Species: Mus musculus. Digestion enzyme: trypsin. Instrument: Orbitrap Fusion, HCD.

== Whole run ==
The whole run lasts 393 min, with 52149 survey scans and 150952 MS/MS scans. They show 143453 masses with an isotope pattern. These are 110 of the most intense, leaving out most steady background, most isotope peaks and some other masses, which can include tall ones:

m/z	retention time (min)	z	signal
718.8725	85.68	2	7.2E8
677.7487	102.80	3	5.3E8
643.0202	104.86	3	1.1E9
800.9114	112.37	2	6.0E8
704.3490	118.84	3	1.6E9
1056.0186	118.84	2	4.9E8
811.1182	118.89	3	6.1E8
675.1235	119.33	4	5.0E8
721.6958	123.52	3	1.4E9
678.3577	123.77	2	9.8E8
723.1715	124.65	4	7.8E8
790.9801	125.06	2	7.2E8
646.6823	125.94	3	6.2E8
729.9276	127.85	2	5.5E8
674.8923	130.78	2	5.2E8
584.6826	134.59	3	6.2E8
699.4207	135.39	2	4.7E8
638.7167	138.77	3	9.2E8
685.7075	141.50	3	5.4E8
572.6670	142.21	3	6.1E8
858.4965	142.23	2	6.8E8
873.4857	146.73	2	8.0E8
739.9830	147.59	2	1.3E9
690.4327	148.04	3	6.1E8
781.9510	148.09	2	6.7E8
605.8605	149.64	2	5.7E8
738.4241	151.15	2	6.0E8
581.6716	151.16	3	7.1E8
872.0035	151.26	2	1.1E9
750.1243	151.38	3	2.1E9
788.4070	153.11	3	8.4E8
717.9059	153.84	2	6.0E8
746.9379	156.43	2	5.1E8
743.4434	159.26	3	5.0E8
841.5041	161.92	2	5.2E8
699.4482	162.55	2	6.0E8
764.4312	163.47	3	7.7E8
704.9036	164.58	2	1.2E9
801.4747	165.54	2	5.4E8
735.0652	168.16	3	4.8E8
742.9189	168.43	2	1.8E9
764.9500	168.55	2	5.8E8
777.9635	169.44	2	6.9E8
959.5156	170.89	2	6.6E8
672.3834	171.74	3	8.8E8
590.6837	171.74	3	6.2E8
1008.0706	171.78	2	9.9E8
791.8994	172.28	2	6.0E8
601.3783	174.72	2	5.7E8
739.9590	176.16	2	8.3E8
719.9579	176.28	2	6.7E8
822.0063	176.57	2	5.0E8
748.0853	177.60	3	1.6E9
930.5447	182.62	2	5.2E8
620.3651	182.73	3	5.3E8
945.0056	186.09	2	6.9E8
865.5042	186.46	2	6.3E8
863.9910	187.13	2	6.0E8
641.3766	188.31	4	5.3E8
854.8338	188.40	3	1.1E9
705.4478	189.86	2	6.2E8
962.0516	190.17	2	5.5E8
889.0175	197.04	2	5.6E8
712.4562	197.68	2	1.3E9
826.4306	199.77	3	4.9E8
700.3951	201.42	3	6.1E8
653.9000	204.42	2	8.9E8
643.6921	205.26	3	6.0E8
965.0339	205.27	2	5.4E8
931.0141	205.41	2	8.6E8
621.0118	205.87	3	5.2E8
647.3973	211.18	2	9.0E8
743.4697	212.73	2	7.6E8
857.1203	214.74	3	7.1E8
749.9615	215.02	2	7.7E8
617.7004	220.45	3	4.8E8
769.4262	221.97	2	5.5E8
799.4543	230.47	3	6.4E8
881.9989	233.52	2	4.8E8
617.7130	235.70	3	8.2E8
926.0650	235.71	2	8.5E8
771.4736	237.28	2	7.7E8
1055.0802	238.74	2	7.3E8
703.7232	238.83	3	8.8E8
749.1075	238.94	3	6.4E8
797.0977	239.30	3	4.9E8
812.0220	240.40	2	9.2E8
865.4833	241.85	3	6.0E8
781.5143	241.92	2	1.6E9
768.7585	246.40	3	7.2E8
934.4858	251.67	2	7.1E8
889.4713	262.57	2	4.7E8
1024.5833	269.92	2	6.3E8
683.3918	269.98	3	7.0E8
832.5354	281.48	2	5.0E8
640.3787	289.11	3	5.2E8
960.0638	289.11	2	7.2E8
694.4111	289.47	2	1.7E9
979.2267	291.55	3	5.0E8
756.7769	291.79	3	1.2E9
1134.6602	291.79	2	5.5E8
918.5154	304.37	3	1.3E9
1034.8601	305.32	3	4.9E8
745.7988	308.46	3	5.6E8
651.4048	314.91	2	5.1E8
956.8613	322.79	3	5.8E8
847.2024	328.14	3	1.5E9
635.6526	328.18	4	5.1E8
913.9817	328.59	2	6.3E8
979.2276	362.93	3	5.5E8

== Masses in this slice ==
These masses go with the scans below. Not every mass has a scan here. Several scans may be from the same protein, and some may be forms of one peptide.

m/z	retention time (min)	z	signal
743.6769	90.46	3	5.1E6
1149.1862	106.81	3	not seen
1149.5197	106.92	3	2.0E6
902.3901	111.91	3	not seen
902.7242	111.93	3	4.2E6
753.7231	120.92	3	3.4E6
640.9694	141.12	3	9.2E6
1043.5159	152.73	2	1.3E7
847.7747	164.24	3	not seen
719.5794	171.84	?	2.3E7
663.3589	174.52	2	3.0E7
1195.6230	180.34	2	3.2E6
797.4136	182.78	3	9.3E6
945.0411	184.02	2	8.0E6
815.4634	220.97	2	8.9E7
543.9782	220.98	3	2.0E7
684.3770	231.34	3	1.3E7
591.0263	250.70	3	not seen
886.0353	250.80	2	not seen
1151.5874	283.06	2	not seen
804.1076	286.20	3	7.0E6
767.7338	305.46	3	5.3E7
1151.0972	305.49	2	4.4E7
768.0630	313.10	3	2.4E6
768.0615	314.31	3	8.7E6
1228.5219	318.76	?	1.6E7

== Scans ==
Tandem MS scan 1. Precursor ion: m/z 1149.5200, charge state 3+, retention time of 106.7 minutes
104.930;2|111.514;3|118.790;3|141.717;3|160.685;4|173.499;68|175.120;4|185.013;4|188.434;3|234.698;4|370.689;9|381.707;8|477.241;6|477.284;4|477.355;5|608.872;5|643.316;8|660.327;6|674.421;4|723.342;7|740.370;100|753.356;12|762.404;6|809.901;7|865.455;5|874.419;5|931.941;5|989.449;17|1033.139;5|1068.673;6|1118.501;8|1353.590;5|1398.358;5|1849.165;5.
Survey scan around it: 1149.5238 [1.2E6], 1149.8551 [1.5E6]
Matches:
- [TMTpro]-GREDGELEEGELEDDGAEEVQDPPGGQER with an M+1 precursor, highly likely
From: Zinc finger CCCH-type containing 4 (Zc3h4, Q6ISX3)
What each peak is: 175.12 -> y1, 643.32 -> y6, 740.37 -> y7, 370.69 -> y7 2+, 762.40 -> b4, 381.71 -> b4 2+, 660.33 -> b9 2+, 753.36 -> b11 2+, 809.90 -> b12 2+, 874.42 -> b13 2+, 931.94 -> b14 2+, 989.45 -> b15 2+, 1353.59 -> b22 2+, 723.34 -> y7-NH3

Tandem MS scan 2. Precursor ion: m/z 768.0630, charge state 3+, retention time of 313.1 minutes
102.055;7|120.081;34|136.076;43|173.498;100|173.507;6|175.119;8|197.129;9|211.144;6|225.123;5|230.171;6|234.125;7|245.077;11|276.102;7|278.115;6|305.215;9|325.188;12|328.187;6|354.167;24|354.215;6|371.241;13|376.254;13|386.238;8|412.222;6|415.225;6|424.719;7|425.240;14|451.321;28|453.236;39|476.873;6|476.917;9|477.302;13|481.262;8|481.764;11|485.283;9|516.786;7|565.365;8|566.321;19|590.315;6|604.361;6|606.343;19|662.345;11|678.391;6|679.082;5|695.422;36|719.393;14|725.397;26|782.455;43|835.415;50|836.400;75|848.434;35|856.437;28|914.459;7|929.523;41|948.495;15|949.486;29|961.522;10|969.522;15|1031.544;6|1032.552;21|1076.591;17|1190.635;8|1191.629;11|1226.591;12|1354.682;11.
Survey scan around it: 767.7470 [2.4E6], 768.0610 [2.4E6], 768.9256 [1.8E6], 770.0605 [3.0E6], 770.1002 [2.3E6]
Matches:
- [TMTpro]-ATENDIYN[Deamidated]FFSPLNPVR, more likely than not
- [TMTpro]-ATEN[Deamidated]DIYNFFSPLNPVR, less likely
The fragments leave the site open.
From: Heterogeneous nuclear ribonucleoprotein F (Hnrnpf, Q9Z2X1) (or a close relative)
What each peak is for the leading candidate: 175.12 -> y1, 371.24 -> y3, 485.28 -> y4, 695.42 -> y6, 782.46 -> y7, 929.52 -> y8, 1076.59 -> y9, 1191.63 -> y10, 1354.68 -> y11, 376.25 -> b1, 477.30 -> b2, 606.34 -> b3, 835.42 -> b5, 948.50 -> b6, 1226.59 -> b8, 354.22 -> y3-NH3, 678.39 -> y6-NH3, 325.19 -> PLN internal, 412.22 -> SPLN internal, 102.06 -> imm(E), 120.08 -> imm(F), 136.08 -> imm(Y), 305.22 -> intact tag

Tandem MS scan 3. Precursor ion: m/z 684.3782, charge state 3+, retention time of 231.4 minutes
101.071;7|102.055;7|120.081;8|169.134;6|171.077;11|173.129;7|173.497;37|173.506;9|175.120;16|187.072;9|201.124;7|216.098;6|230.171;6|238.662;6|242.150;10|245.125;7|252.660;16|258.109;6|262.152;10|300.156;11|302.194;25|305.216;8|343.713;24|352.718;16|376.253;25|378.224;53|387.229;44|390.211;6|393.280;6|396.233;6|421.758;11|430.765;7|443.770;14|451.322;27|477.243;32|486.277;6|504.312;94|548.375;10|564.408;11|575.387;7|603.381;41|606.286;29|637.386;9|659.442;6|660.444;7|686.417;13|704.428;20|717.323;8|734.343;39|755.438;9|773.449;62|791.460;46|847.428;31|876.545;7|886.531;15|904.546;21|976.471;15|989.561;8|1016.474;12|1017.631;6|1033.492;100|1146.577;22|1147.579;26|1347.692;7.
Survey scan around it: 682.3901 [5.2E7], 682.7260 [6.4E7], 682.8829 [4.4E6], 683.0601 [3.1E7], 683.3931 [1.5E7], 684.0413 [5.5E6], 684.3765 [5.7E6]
Matches: no reliable match
Some peaks fit a peptide that may have been co-isolated: [TMTpro]-AQVTSLLGELQESQSR (3+), giving 175.12 -> y1, 262.15 -> y2, 390.21 -> y3, 477.24 -> y4, 504.31 -> b2, 603.38 -> b3, 606.29 -> y5, 704.43 -> b4, 734.34 -> y6, 791.46 -> b5, 847.43 -> y7, 904.55 -> b6, 976.47 -> y8, 1017.63 -> b7, 1033.49 -> y9, 1146.58 -> y10

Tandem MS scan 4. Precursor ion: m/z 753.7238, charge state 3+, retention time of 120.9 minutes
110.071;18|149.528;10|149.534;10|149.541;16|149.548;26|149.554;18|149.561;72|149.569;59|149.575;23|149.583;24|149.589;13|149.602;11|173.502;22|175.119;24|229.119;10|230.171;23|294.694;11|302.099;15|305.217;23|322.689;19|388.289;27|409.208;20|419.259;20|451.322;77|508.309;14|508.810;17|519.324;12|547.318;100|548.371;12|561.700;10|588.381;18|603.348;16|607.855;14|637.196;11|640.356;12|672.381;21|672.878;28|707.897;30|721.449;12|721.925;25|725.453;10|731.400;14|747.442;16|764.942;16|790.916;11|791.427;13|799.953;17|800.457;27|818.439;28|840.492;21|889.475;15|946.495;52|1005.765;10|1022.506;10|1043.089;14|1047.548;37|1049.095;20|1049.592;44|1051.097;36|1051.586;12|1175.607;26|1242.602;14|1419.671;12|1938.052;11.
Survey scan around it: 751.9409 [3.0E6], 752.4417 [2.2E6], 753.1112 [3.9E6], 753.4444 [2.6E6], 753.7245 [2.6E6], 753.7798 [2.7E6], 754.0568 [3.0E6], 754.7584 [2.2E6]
Matches:
- [TMTpro]-NQPPVDEGATGASQSLLDR, almost certain
From: Syndecan-1 (Sdc1, P18828)
What each peak is: 175.12 -> y1, 603.35 -> y5, 731.40 -> y6, 818.44 -> y7, 889.48 -> y8, 946.50 -> y9, 1047.55 -> y10, 1175.61 -> y12, 1419.67 -> y14, 419.26 -> b1, 547.32 -> b2, 840.49 -> b5, 519.32 -> a2, 302.10 -> DEG internal, 409.21 -> PPVD internal, 305.22 -> intact tag

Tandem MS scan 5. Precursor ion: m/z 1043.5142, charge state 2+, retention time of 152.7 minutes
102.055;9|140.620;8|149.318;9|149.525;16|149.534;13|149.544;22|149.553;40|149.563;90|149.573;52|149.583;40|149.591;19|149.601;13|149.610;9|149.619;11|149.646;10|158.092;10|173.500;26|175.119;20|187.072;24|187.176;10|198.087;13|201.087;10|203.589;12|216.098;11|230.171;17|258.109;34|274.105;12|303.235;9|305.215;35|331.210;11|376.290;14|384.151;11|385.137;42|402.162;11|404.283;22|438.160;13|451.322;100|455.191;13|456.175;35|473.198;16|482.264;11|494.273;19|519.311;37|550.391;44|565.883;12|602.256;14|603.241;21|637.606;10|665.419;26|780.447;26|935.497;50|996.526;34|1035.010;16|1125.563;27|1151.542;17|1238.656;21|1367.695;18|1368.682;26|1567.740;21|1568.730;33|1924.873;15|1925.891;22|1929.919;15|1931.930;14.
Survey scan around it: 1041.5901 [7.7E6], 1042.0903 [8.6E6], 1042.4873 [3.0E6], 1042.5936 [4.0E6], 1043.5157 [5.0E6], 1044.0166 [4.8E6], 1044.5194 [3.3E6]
Matches:
- QSGEAFVELESEDDVK[TMTpro], almost certain
From: Heterogeneous nuclear ribonucleoprotein F (Hnrnpf, Q9Z2X1)
What each peak is: 451.32 -> y1, 550.39 -> y2, 665.42 -> y3, 780.45 -> y4, 996.53 -> y6, 1125.56 -> y7, 1238.66 -> y8, 1367.70 -> y9, 216.10 -> b2, 402.16 -> b4, 473.20 -> b5, 198.09 -> b2-H2O, 384.15 -> b4-H2O, 385.14 -> b4-NH3, 455.19 -> b5-H2O, 456.18 -> b5-NH3, 602.26 -> b6-H2O, 603.24 -> b6-NH3, 1035.01 -> prec-NH3 2+, 258.11 -> GEA internal, 274.11 -> SGE internal, 102.06 -> imm(E), 305.22 -> intact tag

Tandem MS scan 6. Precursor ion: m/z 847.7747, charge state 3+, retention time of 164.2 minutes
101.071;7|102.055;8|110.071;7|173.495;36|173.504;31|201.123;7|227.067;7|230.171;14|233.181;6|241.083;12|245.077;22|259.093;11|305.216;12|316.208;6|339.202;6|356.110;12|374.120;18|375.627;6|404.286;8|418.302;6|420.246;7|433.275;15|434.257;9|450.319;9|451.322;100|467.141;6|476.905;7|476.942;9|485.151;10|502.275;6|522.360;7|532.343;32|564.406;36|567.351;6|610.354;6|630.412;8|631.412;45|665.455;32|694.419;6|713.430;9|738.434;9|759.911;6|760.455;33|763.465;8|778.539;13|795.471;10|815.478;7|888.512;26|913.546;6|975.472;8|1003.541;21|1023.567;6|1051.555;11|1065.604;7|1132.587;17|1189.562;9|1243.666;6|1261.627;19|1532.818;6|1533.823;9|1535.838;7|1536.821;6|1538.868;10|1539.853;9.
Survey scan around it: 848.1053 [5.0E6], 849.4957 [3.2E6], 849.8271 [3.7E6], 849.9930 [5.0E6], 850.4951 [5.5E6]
Matches:
- [TMTpro]-QVVEQDEEEDEELTLK[TMTpro], almost certain
From: Presenilin-1 (Psen1, P49769)
What each peak is: 451.32 -> y1, 564.41 -> y2, 665.46 -> y3, 778.54 -> y4, 433.28 -> b1, 532.34 -> b2, 631.41 -> b3, 760.46 -> b4, 888.51 -> b5, 1003.54 -> b6, 1132.59 -> b7, 1261.63 -> b8, 227.07 -> DE-H2O internal, 241.08 -> EE-H2O internal, 245.08 -> DE internal, 259.09 -> EE internal, 356.11 -> DEE-H2O internal, 374.12 -> DEE internal, 101.07 -> imm(Q), 102.06 -> imm(E), 305.22 -> intact tag

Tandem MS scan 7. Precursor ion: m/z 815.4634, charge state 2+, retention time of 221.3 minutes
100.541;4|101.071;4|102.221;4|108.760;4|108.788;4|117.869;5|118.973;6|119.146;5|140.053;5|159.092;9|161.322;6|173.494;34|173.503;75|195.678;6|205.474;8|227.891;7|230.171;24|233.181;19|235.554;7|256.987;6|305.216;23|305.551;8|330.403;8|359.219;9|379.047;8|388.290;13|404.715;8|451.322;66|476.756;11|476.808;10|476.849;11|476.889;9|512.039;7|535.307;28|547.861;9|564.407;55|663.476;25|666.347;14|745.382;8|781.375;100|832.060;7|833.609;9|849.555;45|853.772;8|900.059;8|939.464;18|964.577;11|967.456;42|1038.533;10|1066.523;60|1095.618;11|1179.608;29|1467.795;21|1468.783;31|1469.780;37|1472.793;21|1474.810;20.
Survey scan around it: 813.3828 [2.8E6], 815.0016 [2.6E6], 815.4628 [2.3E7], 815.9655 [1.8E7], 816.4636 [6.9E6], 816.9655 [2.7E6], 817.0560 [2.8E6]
Matches:
- [TMTpro]-TEMDWVLK[TMTpro], almost certain
From: Heterogeneous nuclear ribonucleoprotein F (Hnrnpf, Q9Z2X1)
What each peak is: 451.32 -> y1, 564.41 -> y2, 663.48 -> y3, 849.56 -> y4, 964.58 -> y5, 1095.62 -> y6, 535.31 -> b2, 666.35 -> b3, 781.38 -> b4, 967.46 -> b5, 1066.52 -> b6, 1179.61 -> b7, 939.46 -> a5, 1038.53 -> a6, 159.09 -> imm(W), 305.22 -> intact tag

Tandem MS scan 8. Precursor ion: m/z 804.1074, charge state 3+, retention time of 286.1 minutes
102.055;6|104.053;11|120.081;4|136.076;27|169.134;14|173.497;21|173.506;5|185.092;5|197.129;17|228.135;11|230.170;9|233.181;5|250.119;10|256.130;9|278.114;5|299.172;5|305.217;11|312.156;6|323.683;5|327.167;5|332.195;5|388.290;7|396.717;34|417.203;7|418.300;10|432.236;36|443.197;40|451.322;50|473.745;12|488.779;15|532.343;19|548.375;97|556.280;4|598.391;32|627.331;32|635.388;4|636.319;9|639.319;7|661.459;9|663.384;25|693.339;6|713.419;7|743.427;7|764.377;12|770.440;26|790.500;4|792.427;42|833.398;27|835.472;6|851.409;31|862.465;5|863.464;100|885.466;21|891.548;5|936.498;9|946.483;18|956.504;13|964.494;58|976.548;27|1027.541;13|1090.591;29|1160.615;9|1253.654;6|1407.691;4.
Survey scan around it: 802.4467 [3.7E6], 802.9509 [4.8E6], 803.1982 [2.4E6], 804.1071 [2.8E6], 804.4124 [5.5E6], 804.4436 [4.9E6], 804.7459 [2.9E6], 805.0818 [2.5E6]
Matches:
- [TMTpro]-SEDGASLPVMDLTELPK[TMTpro], almost certain
From: BRCA1-associated protein (Brap, Q99MP8)
What each peak is: 451.32 -> y1, 548.38 -> y2, 661.46 -> y3, 790.50 -> y4, 891.55 -> y5, 636.32 -> b3, 693.34 -> b4, 764.38 -> b5, 851.41 -> b6, 964.49 -> b7, 1160.62 -> b9, 833.40 -> b6-H2O, 946.48 -> b7-H2O, 936.50 -> a7, 443.20 -> PVMD internal, 556.28 -> PVMDL internal, 102.06 -> imm(E), 104.05 -> imm(M), 305.22 -> intact tag
Apparently also in the isolation window: [TMTpro]-LNMEAINYMAADGDFK[TMTpro] (3+), giving 532.34 -> b2, 598.39 -> y2, 663.38 -> b3, 713.42 -> y3, 770.44 -> y4, 792.43 -> b4, 863.46 -> b5, 885.47 -> y5, 956.50 -> y6, 976.55 -> b6, 1027.54 -> y7, 1090.59 -> b7, 1253.65 -> b8

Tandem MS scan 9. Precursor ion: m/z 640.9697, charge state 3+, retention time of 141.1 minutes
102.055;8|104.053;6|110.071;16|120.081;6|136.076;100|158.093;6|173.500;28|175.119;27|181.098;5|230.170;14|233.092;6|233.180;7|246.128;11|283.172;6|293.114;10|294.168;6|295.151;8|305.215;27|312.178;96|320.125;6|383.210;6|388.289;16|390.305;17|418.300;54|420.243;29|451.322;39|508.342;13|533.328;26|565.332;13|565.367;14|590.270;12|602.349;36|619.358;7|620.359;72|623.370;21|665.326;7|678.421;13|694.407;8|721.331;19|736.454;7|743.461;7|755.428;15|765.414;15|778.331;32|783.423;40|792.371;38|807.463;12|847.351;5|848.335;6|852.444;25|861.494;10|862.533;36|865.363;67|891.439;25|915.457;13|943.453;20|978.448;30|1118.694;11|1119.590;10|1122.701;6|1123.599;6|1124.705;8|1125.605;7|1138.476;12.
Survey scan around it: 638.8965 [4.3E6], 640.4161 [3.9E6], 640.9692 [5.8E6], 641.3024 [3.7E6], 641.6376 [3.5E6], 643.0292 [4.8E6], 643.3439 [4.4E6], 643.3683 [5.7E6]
Matches:
- [TMTpro]-DLSYC[Carbamidomethyl]LSGMYDHR, almost certain
From: Heterogeneous nuclear ribonucleoprotein F (Hnrnpf, Q9Z2X1)
What each peak is: 175.12 -> y1, 312.18 -> y2, 590.27 -> y4, 778.33 -> y6, 865.36 -> y7, 978.45 -> y8, 1138.48 -> y9, 420.24 -> b1, 533.33 -> b2, 620.36 -> b3, 783.42 -> b4, 943.45 -> b5, 158.09 -> y1-NH3, 294.17 -> y2-H2O, 295.15 -> y2-NH3, 847.35 -> y7-H2O, 848.34 -> y7-NH3, 602.35 -> b3-H2O, 765.41 -> b4-H2O, 755.43 -> a4, 915.46 -> a5, 104.05 -> imm(M), 110.07 -> imm(H), 136.08 -> imm(Y), 305.22 -> intact tag

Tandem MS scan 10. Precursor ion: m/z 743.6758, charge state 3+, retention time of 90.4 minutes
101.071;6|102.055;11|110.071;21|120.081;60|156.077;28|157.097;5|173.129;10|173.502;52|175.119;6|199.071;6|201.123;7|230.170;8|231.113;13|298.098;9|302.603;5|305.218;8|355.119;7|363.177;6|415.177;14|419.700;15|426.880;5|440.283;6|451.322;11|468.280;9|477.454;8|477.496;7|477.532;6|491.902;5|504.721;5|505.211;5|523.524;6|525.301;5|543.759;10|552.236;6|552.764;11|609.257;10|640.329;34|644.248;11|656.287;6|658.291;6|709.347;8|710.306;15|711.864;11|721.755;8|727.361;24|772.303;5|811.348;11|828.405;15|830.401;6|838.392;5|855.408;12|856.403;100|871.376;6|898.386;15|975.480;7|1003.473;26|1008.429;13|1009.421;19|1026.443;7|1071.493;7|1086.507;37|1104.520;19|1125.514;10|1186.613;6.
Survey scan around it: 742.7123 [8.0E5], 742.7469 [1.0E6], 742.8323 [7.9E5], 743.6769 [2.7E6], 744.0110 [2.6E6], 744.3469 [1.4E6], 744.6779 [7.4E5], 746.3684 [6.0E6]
Matches:
- [TMTpro]-YGDSEFTVQSTTGHC[Carbamidomethyl]VH, almost certain
From: Heterogeneous nuclear ribonucleoprotein F (Hnrnpf, Q9Z2X1)
What each peak is: 156.08 -> y1, 415.18 -> y3, 552.24 -> y4, 609.26 -> y5, 710.31 -> y6, 811.35 -> y7, 898.39 -> y8, 1026.44 -> y9, 1125.51 -> y10, 468.28 -> b1, 525.30 -> b2, 640.33 -> b3, 727.36 -> b4, 856.40 -> b5, 1003.47 -> b6, 1104.52 -> b7, 1008.43 -> y9-H2O, 1009.42 -> y9-NH3, 504.72 -> y9-H2O 2+, 505.21 -> y9-NH3 2+, 709.35 -> b4-H2O, 838.39 -> b5-H2O, 1086.51 -> b7-H2O, 440.28 -> a1, 828.41 -> a5, 975.48 -> a6, 173.13 -> TV-CO internal, 201.12 -> TV internal, 298.10 -> HC[Carbamidomethyl] internal, 355.12 -> GHC[Carbamidomethyl] internal, 101.07 -> imm(Q), 102.06 -> imm(E), 110.07 -> imm(H), 120.08 -> imm(F), 305.22 -> intact tag

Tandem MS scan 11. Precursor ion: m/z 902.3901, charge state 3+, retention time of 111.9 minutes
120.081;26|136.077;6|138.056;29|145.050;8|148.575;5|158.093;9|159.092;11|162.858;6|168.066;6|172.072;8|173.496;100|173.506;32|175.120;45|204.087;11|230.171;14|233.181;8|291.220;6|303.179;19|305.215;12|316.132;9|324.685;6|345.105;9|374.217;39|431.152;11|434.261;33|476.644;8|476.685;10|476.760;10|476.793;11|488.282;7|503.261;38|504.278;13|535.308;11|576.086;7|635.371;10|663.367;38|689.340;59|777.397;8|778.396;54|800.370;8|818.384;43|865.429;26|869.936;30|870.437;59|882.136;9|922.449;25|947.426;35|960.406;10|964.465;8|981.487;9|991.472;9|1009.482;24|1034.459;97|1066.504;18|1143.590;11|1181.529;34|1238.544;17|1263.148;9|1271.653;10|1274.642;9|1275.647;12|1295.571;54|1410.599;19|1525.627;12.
Matches:
- [TMTpro]-ETQDSGSGNDDGGFSEEWEAQR, almost certain
From: Presenilin-1 (Psen1, P49769)
What each peak is: 175.12 -> y1, 303.18 -> y2, 374.22 -> y3, 503.26 -> y4, 689.34 -> y5, 818.38 -> y6, 947.43 -> y7, 1034.46 -> y8, 1181.53 -> y9, 1238.54 -> y10, 1525.63 -> y13, 434.26 -> b1, 535.31 -> b2, 663.37 -> b3, 778.40 -> b4, 865.43 -> b5, 922.45 -> b6, 1009.48 -> b7, 1066.50 -> b8, 1295.57 -> b10, 1410.60 -> b11, 158.09 -> y1-NH3, 800.37 -> y6-H2O, 991.47 -> b7-H2O, 635.37 -> a3, 981.49 -> a7, 172.07 -> GN internal, 316.13 -> EW internal, 345.11 -> NDD internal, 120.08 -> imm(F), 159.09 -> imm(W), 305.22 -> intact tag

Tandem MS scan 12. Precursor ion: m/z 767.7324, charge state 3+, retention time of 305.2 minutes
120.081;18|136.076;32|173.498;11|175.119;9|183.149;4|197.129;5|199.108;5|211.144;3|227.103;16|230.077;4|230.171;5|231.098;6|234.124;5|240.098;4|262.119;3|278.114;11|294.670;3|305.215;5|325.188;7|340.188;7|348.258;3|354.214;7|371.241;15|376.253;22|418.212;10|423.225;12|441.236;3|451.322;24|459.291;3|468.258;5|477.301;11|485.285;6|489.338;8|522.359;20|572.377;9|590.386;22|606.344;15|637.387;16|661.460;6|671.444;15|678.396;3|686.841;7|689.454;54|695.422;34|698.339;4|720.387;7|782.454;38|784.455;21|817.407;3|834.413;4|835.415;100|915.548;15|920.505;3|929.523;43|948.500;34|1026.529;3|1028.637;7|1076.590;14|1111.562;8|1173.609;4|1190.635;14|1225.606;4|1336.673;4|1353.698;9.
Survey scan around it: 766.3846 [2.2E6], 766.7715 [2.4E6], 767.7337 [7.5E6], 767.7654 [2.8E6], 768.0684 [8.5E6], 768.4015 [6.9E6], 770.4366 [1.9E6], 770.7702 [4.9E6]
Matches:
- [TMTpro]-ATENDIYNFFSPLNPVR, almost certain
From: Heterogeneous nuclear ribonucleoprotein F (Hnrnpf, Q9Z2X1) (or a close relative)
What each peak is: 175.12 -> y1, 371.24 -> y3, 485.29 -> y4, 695.42 -> y6, 782.45 -> y7, 929.52 -> y8, 1076.59 -> y9, 1190.64 -> y10, 1353.70 -> y11, 376.25 -> b1, 477.30 -> b2, 606.34 -> b3, 720.39 -> b4, 835.42 -> b5, 948.50 -> b6, 1111.56 -> b7, 1225.61 -> b8, 354.21 -> y3-NH3, 468.26 -> y4-NH3, 678.40 -> y6-NH3, 1173.61 -> y10-NH3, 1336.67 -> y11-NH3, 459.29 -> b2-H2O, 817.41 -> b5-H2O, 348.26 -> a1, 920.51 -> a6, 183.15 -> PL-CO internal, 197.13 -> PV internal, 211.14 -> PL internal, 230.08 -> ND internal, 231.10 -> TE internal, 234.12 -> NF-CO internal, 262.12 -> NF internal, 278.11 -> YN internal, 325.19 -> PLN internal, 120.08 -> imm(F), 136.08 -> imm(Y), 305.22 -> intact tag

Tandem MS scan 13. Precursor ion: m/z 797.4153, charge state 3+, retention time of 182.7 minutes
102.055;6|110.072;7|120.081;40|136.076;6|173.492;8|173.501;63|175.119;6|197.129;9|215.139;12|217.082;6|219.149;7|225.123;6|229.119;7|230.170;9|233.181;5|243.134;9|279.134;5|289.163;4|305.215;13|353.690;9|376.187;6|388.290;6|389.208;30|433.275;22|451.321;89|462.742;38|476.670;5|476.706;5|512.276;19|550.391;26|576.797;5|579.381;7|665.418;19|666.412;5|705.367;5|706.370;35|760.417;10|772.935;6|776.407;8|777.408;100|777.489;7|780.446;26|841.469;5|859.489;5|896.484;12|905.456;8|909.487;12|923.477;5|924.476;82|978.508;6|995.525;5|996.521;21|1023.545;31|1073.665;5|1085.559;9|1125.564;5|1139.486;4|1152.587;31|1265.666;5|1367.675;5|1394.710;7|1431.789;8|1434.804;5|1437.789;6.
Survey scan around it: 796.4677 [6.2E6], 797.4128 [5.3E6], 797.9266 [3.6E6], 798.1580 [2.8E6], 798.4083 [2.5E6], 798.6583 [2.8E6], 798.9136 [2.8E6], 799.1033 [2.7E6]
Compared with scan 5, this peptide measures about 304.21 Da heavier. Recurring here: that scan's y1, y2, y3, y4, y6 and y7. Moved by the same mass: scan 5's b4 to 706.37, b5 to 777.41.
Matches:
- [TMTpro]-QSGEAFVELESEDDVK[TMTpro], almost certain
From: Heterogeneous nuclear ribonucleoprotein F (Hnrnpf, Q9Z2X1)
What each peak is: 451.32 -> y1, 550.39 -> y2, 665.42 -> y3, 780.45 -> y4, 909.49 -> y5, 996.52 -> y6, 1125.56 -> y7, 433.28 -> b1, 706.37 -> b4, 777.41 -> b5, 924.48 -> b6, 1023.55 -> b7, 1152.59 -> b8, 1265.67 -> b9, 1394.71 -> b10, 978.51 -> y6-H2O, 896.48 -> a6, 215.14 -> EL-CO internal, 217.08 -> ES internal, 225.12 -> EL-H2O internal, 229.12 -> VE internal, 243.13 -> EL internal, 376.19 -> FVE internal, 102.06 -> imm(E), 120.08 -> imm(F), 305.22 -> intact tag

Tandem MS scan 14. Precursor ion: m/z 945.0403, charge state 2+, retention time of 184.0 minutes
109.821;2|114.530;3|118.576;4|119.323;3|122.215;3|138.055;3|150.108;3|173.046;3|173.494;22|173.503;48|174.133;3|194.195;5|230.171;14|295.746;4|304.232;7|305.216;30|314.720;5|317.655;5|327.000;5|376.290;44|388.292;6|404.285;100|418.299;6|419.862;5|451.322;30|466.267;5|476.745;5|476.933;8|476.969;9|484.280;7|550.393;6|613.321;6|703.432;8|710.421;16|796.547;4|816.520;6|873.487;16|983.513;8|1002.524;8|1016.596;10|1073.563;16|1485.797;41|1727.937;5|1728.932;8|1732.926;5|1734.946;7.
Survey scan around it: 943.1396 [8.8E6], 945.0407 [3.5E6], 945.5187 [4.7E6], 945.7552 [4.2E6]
Matches:
- [TMTpro]-VPTTLAEYC[Carbamidomethyl]VK[TMTpro], almost certain
From: Ubiquitin-conjugating enzyme E2 R1 (Cdc34, Q8CFI2)
What each peak is: 451.32 -> y1, 550.39 -> y2, 710.42 -> y3, 873.49 -> y4, 1002.52 -> y5, 1073.56 -> y6, 1485.80 -> y10, 404.29 -> b1, 703.43 -> b4, 816.52 -> b5, 1016.60 -> b7, 376.29 -> a1, 484.28 -> PTTLA internal, 613.32 -> PTTLAE internal, 305.22 -> intact tag

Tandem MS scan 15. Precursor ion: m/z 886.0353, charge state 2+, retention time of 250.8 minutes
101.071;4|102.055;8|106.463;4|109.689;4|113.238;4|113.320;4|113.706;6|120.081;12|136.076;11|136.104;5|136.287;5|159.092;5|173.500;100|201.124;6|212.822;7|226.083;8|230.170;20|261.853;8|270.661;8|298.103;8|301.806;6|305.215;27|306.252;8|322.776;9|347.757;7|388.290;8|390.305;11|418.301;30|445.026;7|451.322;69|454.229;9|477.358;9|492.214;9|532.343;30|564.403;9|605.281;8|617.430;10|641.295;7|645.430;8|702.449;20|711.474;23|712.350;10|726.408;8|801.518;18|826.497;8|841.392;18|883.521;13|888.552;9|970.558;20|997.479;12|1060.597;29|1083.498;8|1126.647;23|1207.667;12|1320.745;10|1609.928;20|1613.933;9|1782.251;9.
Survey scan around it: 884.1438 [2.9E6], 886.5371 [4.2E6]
Matches:
- [TMTpro]-LNLGVSGDFIK[TMTpro], almost certain
From: Protein YIPF4 (Yipf4, Q8C407)
What each peak is: 451.32 -> y1, 564.40 -> y2, 711.47 -> y3, 826.50 -> y4, 883.52 -> y5, 970.56 -> y6, 1126.65 -> y8, 418.30 -> b1, 532.34 -> b2, 645.43 -> b3, 702.45 -> b4, 801.52 -> b5, 888.55 -> b6, 1060.60 -> b8, 1207.67 -> b9, 1320.75 -> b10, 390.31 -> a1, 617.43 -> a3, 120.08 -> imm(F), 305.22 -> intact tag

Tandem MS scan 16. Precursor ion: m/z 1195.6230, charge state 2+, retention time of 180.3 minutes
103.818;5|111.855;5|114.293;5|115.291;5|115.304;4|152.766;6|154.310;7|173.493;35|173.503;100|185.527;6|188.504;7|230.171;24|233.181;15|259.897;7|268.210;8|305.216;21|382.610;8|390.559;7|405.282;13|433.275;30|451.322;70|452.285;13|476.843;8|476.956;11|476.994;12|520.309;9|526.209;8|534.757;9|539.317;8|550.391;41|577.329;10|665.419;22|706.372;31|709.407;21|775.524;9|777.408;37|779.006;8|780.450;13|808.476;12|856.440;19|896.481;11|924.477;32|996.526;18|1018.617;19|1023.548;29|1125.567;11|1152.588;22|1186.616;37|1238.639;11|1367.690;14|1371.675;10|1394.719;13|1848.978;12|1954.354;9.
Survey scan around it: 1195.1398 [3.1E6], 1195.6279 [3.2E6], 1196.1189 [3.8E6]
The same neutral mass as scan 13, in a different charge state, but 2 min earlier. Recurring here: that scan's b8, b10, y1, y2, y3, y4, y6 and y7.
Matches:
- [TMTpro]-QSGEAFVELESEDDVK[TMTpro], highly likely
From: Heterogeneous nuclear ribonucleoprotein F (Hnrnpf, Q9Z2X1)
What each peak is: 451.32 -> y1, 550.39 -> y2, 665.42 -> y3, 780.45 -> y4, 996.53 -> y6, 1125.57 -> y7, 1238.64 -> y8, 1367.69 -> y9, 433.28 -> b1, 520.31 -> b2, 577.33 -> b3, 706.37 -> b4, 777.41 -> b5, 924.48 -> b6, 1023.55 -> b7, 1152.59 -> b8, 1394.72 -> b10, 405.28 -> a1, 896.48 -> a6, 1186.62 -> prec-H2O 2+, 305.22 -> intact tag

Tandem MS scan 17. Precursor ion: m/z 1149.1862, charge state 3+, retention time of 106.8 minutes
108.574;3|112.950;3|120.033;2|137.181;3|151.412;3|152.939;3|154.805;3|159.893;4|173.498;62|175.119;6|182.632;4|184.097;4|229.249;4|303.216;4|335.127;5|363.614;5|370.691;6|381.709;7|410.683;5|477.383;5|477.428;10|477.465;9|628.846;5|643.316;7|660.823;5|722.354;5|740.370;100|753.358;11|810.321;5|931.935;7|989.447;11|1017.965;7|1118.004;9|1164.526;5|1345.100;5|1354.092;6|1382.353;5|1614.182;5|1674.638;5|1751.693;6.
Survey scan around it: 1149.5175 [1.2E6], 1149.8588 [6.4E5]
Matches:
- [TMTpro]-GREDGELEEGELEDDGAEEVQDPPGGQER, highly likely
From: Zinc finger CCCH-type containing 4 (Zc3h4, Q6ISX3)
What each peak is: 175.12 -> y1, 643.32 -> y6, 740.37 -> y7, 370.69 -> y7 2+, 381.71 -> b4 2+, 753.36 -> b11 2+, 931.94 -> b14 2+, 989.45 -> b15 2+, 1017.97 -> b16 2+, 1118.00 -> b18 2+, 722.35 -> y7-H2O, 1345.10 -> b22-NH3 2+

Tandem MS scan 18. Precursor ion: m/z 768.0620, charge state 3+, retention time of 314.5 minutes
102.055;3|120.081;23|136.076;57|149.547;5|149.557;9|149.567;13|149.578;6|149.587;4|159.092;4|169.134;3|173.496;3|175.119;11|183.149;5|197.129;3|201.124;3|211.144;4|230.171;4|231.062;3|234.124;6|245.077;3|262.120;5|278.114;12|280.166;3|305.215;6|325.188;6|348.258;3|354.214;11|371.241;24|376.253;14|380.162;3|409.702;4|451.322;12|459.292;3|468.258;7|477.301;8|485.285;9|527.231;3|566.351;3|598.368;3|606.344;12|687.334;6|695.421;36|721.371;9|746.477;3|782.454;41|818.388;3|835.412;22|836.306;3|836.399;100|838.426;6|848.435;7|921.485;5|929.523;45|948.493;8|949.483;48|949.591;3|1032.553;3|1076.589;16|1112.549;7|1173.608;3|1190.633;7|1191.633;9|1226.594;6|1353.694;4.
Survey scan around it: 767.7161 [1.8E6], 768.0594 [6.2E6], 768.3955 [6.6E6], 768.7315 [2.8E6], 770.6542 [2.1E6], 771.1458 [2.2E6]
Compared with scan 12, this peptide measures about 0.99 Da heavier. Recurring here: scan 12's y3, y4, y6, y7, y8, y9, y10 and y11. Shifted by that mass: that scan's b4 to 721.37, b5 to 836.40, b6 to 949.48, b7 to 1112.55, b8 to 1226.59.
Matches:
- [TMTpro]-ATEN[Deamidated]DIYNFFSPLNPVR, almost certain
From: Heterogeneous nuclear ribonucleoprotein F (Hnrnpf, Q9Z2X1) (or a close relative)
What each peak is: 175.12 -> y1, 371.24 -> y3, 485.29 -> y4, 598.37 -> y5, 695.42 -> y6, 782.45 -> y7, 929.52 -> y8, 1076.59 -> y9, 1190.63 -> y10, 1353.69 -> y11, 376.25 -> b1, 477.30 -> b2, 606.34 -> b3, 721.37 -> b4, 836.40 -> b5, 949.48 -> b6, 1112.55 -> b7, 1226.59 -> b8, 354.21 -> y3-NH3, 468.26 -> y4-NH3, 1173.61 -> y10-NH3, 459.29 -> b2-H2O, 818.39 -> b5-H2O, 348.26 -> a1, 921.49 -> a6, 169.13 -> PV-CO internal, 183.15 -> PL-CO internal, 197.13 -> PV internal, 211.14 -> PL internal, 231.06 -> N[Deamidated]D internal, 234.12 -> NF-CO internal, 245.08 -> EN[Deamidated] internal, 262.12 -> NF internal, 278.11 -> YN internal, 325.19 -> PLN internal, 102.06 -> imm(E), 120.08 -> imm(F), 136.08 -> imm(Y), 305.22 -> intact tag, 1191.63 -> y10 isotope

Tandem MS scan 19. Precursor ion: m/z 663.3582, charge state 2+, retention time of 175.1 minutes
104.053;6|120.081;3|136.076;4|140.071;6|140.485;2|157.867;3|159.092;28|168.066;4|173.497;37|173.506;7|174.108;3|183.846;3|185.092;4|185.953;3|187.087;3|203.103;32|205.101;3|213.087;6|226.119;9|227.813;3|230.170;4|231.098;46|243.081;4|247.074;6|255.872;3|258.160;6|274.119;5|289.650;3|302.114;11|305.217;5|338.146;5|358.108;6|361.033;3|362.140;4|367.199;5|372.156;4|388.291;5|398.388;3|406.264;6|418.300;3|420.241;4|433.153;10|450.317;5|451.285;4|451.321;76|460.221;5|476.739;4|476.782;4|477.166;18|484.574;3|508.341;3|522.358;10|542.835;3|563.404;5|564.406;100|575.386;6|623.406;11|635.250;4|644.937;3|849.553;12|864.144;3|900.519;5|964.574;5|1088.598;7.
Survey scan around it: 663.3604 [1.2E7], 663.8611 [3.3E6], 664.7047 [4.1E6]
Against scan 7, the neutral mass is about 304.21 Da lighter. Shared peaks include that scan's y1, y2, y4 and y5. Shifted by that mass: scan 7's b2 to 231.10, b3 to 362.14, b4 to 477.17.
Matches:
- TEMDWVLK[TMTpro], highly likely
From: Heterogeneous nuclear ribonucleoprotein F (Hnrnpf, Q9Z2X1)
What each peak is: 451.32 -> y1, 564.41 -> y2, 849.55 -> y4, 964.57 -> y5, 231.10 -> b2, 362.14 -> b3, 477.17 -> b4, 213.09 -> b2-H2O, 203.10 -> a2, 247.07 -> MD internal, 274.12 -> DW-CO internal, 302.11 -> DW internal, 433.15 -> MDW internal, 104.05 -> imm(M), 159.09 -> imm(W), 305.22 -> intact tag

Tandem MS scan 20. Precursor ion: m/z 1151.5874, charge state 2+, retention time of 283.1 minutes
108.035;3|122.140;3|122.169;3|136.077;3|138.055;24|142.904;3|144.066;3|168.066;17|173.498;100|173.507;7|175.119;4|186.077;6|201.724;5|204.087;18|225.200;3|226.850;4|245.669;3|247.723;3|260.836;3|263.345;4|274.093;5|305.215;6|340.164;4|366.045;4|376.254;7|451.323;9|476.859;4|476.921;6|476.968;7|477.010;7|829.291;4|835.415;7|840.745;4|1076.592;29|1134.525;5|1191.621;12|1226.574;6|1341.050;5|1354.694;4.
Same neutral mass as scan 18, in a different charge state, but 31 min earlier. A modification may sit on another residue here, which would move the fragments between the two sites. Shared peaks include that scan's b1, b8, y1 and y9.
Matches:
- [TMTpro]-ATENDIYN[Deamidated]FFSPLNPVR, highly likely
From: Heterogeneous nuclear ribonucleoprotein F (Hnrnpf, Q9Z2X1) (or a close relative)
What each peak is: 175.12 -> y1, 1076.59 -> y9, 1191.62 -> y10, 1354.69 -> y11, 376.25 -> b1, 835.42 -> b5, 1226.57 -> b8, 136.08 -> imm(Y), 305.22 -> intact tag

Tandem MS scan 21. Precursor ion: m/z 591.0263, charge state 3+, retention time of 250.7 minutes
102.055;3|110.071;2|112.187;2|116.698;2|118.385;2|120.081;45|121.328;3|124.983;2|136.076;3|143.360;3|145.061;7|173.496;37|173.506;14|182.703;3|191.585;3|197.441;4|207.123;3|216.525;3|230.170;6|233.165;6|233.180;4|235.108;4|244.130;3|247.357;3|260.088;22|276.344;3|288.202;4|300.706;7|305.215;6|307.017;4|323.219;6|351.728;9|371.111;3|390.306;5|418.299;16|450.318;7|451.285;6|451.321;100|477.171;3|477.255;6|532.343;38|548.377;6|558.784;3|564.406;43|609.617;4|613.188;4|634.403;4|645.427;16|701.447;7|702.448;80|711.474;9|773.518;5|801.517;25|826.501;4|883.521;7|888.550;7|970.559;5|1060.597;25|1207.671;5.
The same neutral mass as scan 15, in a different charge state and at about the same time. Shared peaks include scan 15's b8, b9, y1, y2, y3, y4, y5 and y6.
Matches:
- [TMTpro]-LNLGVSGDFIK[TMTpro], almost certain
From: Protein YIPF4 (Yipf4, Q8C407)
What each peak is: 451.32 -> y1, 564.41 -> y2, 711.47 -> y3, 826.50 -> y4, 883.52 -> y5, 970.56 -> y6, 418.30 -> b1, 532.34 -> b2, 645.43 -> b3, 702.45 -> b4, 801.52 -> b5, 888.55 -> b6, 1060.60 -> b8, 1207.67 -> b9, 390.31 -> a1, 773.52 -> a5, 145.06 -> SG internal, 244.13 -> GVS internal, 260.09 -> SGD internal, 120.08 -> imm(F), 305.22 -> intact tag

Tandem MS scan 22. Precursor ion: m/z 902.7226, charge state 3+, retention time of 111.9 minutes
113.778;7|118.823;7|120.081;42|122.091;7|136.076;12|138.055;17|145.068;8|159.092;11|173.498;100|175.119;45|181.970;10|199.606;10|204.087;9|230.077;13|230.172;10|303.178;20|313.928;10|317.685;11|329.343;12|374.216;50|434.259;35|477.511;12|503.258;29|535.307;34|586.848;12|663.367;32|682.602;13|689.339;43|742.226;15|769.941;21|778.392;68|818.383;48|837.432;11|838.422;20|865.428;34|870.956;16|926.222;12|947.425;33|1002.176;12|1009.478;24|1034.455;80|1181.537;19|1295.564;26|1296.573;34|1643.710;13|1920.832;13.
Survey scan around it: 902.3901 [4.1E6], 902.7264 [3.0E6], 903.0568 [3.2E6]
Matches:
- [TMTpro]-ETQDSGSGNDDGGFSEEWEAQR with an M+1 precursor, highly likely
- [TMTpro]-ETQDSGSGN[Deamidated]DDGGFSEEWEAQR, less likely
Deamidation and a 13C precursor both add about 1 Da.
From: Presenilin-1 (Psen1, P49769)
What each peak is for the leading candidate: 175.12 -> y1, 303.18 -> y2, 374.22 -> y3, 503.26 -> y4, 689.34 -> y5, 818.38 -> y6, 947.43 -> y7, 1034.46 -> y8, 434.26 -> b1, 535.31 -> b2, 663.37 -> b3, 778.39 -> b4, 865.43 -> b5, 1009.48 -> b7, 1295.56 -> b10, 837.43 -> a5, 230.08 -> ND internal, 120.08 -> imm(F), 159.09 -> imm(W), 1296.57 -> b10 isotope

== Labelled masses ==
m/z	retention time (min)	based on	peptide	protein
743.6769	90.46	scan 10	[TMTpro]-YGDSEFTVQSTTGHC[Carbamidomethyl]VH	Hnrnpf
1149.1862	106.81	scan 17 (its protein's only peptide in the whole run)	[TMTpro]-GREDGELEEGELEDDGAEEVQDPPGGQER	Zc3h4 (rests on one peptide)
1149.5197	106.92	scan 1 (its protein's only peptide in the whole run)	[TMTpro]-GREDGELEEGELEDDGAEEVQDPPGGQER with an M+1 precursor	Zc3h4 (rests on one peptide)
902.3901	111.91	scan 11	[TMTpro]-ETQDSGSGNDDGGFSEEWEAQR	Psen1
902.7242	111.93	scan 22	[TMTpro]-ETQDSGSGNDDGGFSEEWEAQR with an M+1 precursor	Psen1
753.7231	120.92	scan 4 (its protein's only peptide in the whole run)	[TMTpro]-NQPPVDEGATGASQSLLDR	Sdc1 (rests on one peptide)
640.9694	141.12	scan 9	[TMTpro]-DLSYC[Carbamidomethyl]LSGMYDHR	Hnrnpf
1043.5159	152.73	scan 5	QSGEAFVELESEDDVK[TMTpro]	Hnrnpf
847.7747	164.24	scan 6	[TMTpro]-QVVEQDEEEDEELTLK[TMTpro]	Psen1
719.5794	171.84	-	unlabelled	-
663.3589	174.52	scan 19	TEMDWVLK[TMTpro]	Hnrnpf
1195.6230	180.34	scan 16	[TMTpro]-QSGEAFVELESEDDVK[TMTpro]	Hnrnpf
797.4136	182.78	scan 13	[TMTpro]-QSGEAFVELESEDDVK[TMTpro]	Hnrnpf
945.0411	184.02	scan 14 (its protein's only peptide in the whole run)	[TMTpro]-VPTTLAEYC[Carbamidomethyl]VK[TMTpro]	Cdc34 (rests on one peptide)
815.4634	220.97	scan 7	[TMTpro]-TEMDWVLK[TMTpro]	Hnrnpf
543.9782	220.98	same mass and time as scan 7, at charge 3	[TMTpro]-TEMDWVLK[TMTpro]	Hnrnpf
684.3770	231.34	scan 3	unlabelled	-
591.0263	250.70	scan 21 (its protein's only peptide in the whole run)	[TMTpro]-LNLGVSGDFIK[TMTpro]	Yipf4 (rests on one peptide)
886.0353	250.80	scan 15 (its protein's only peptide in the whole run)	[TMTpro]-LNLGVSGDFIK[TMTpro]	Yipf4 (rests on one peptide)
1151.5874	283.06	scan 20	[TMTpro]-ATENDIYN[Deamidated]FFSPLNPVR	Hnrnpf (or a close relative)
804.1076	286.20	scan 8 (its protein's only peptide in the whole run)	[TMTpro]-SEDGASLPVMDLTELPK[TMTpro]	Brap (rests on one peptide)
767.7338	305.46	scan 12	[TMTpro]-ATENDIYNFFSPLNPVR	Hnrnpf (or a close relative)
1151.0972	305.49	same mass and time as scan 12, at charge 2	[TMTpro]-ATENDIYNFFSPLNPVR	Hnrnpf (or a close relative)
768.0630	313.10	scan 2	[TMTpro]-ATENDIYN[Deamidated]FFSPLNPVR (site uncertain)	Hnrnpf (or a close relative)
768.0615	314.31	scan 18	[TMTpro]-ATEN[Deamidated]DIYNFFSPLNPVR	Hnrnpf (or a close relative)
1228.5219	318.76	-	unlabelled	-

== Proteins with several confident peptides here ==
- Scans 2, 5, 7, 9, 10, 12, 13, 16, 18, 19 and 20: 5 peptides of Heterogeneous nuclear ribonucleoprotein F (Hnrnpf, Q9Z2X1). These scans cover residues 53-68, 91-98, 263-292 and 300-316 of its 415 residues. 1 of the peptides could also come from a close relative.
- Scans 6, 11 and 22: 2 peptides of Presenilin-1 (Psen1, P49769). These scans cover residues 61-76 and 323-344 of its 467 residues.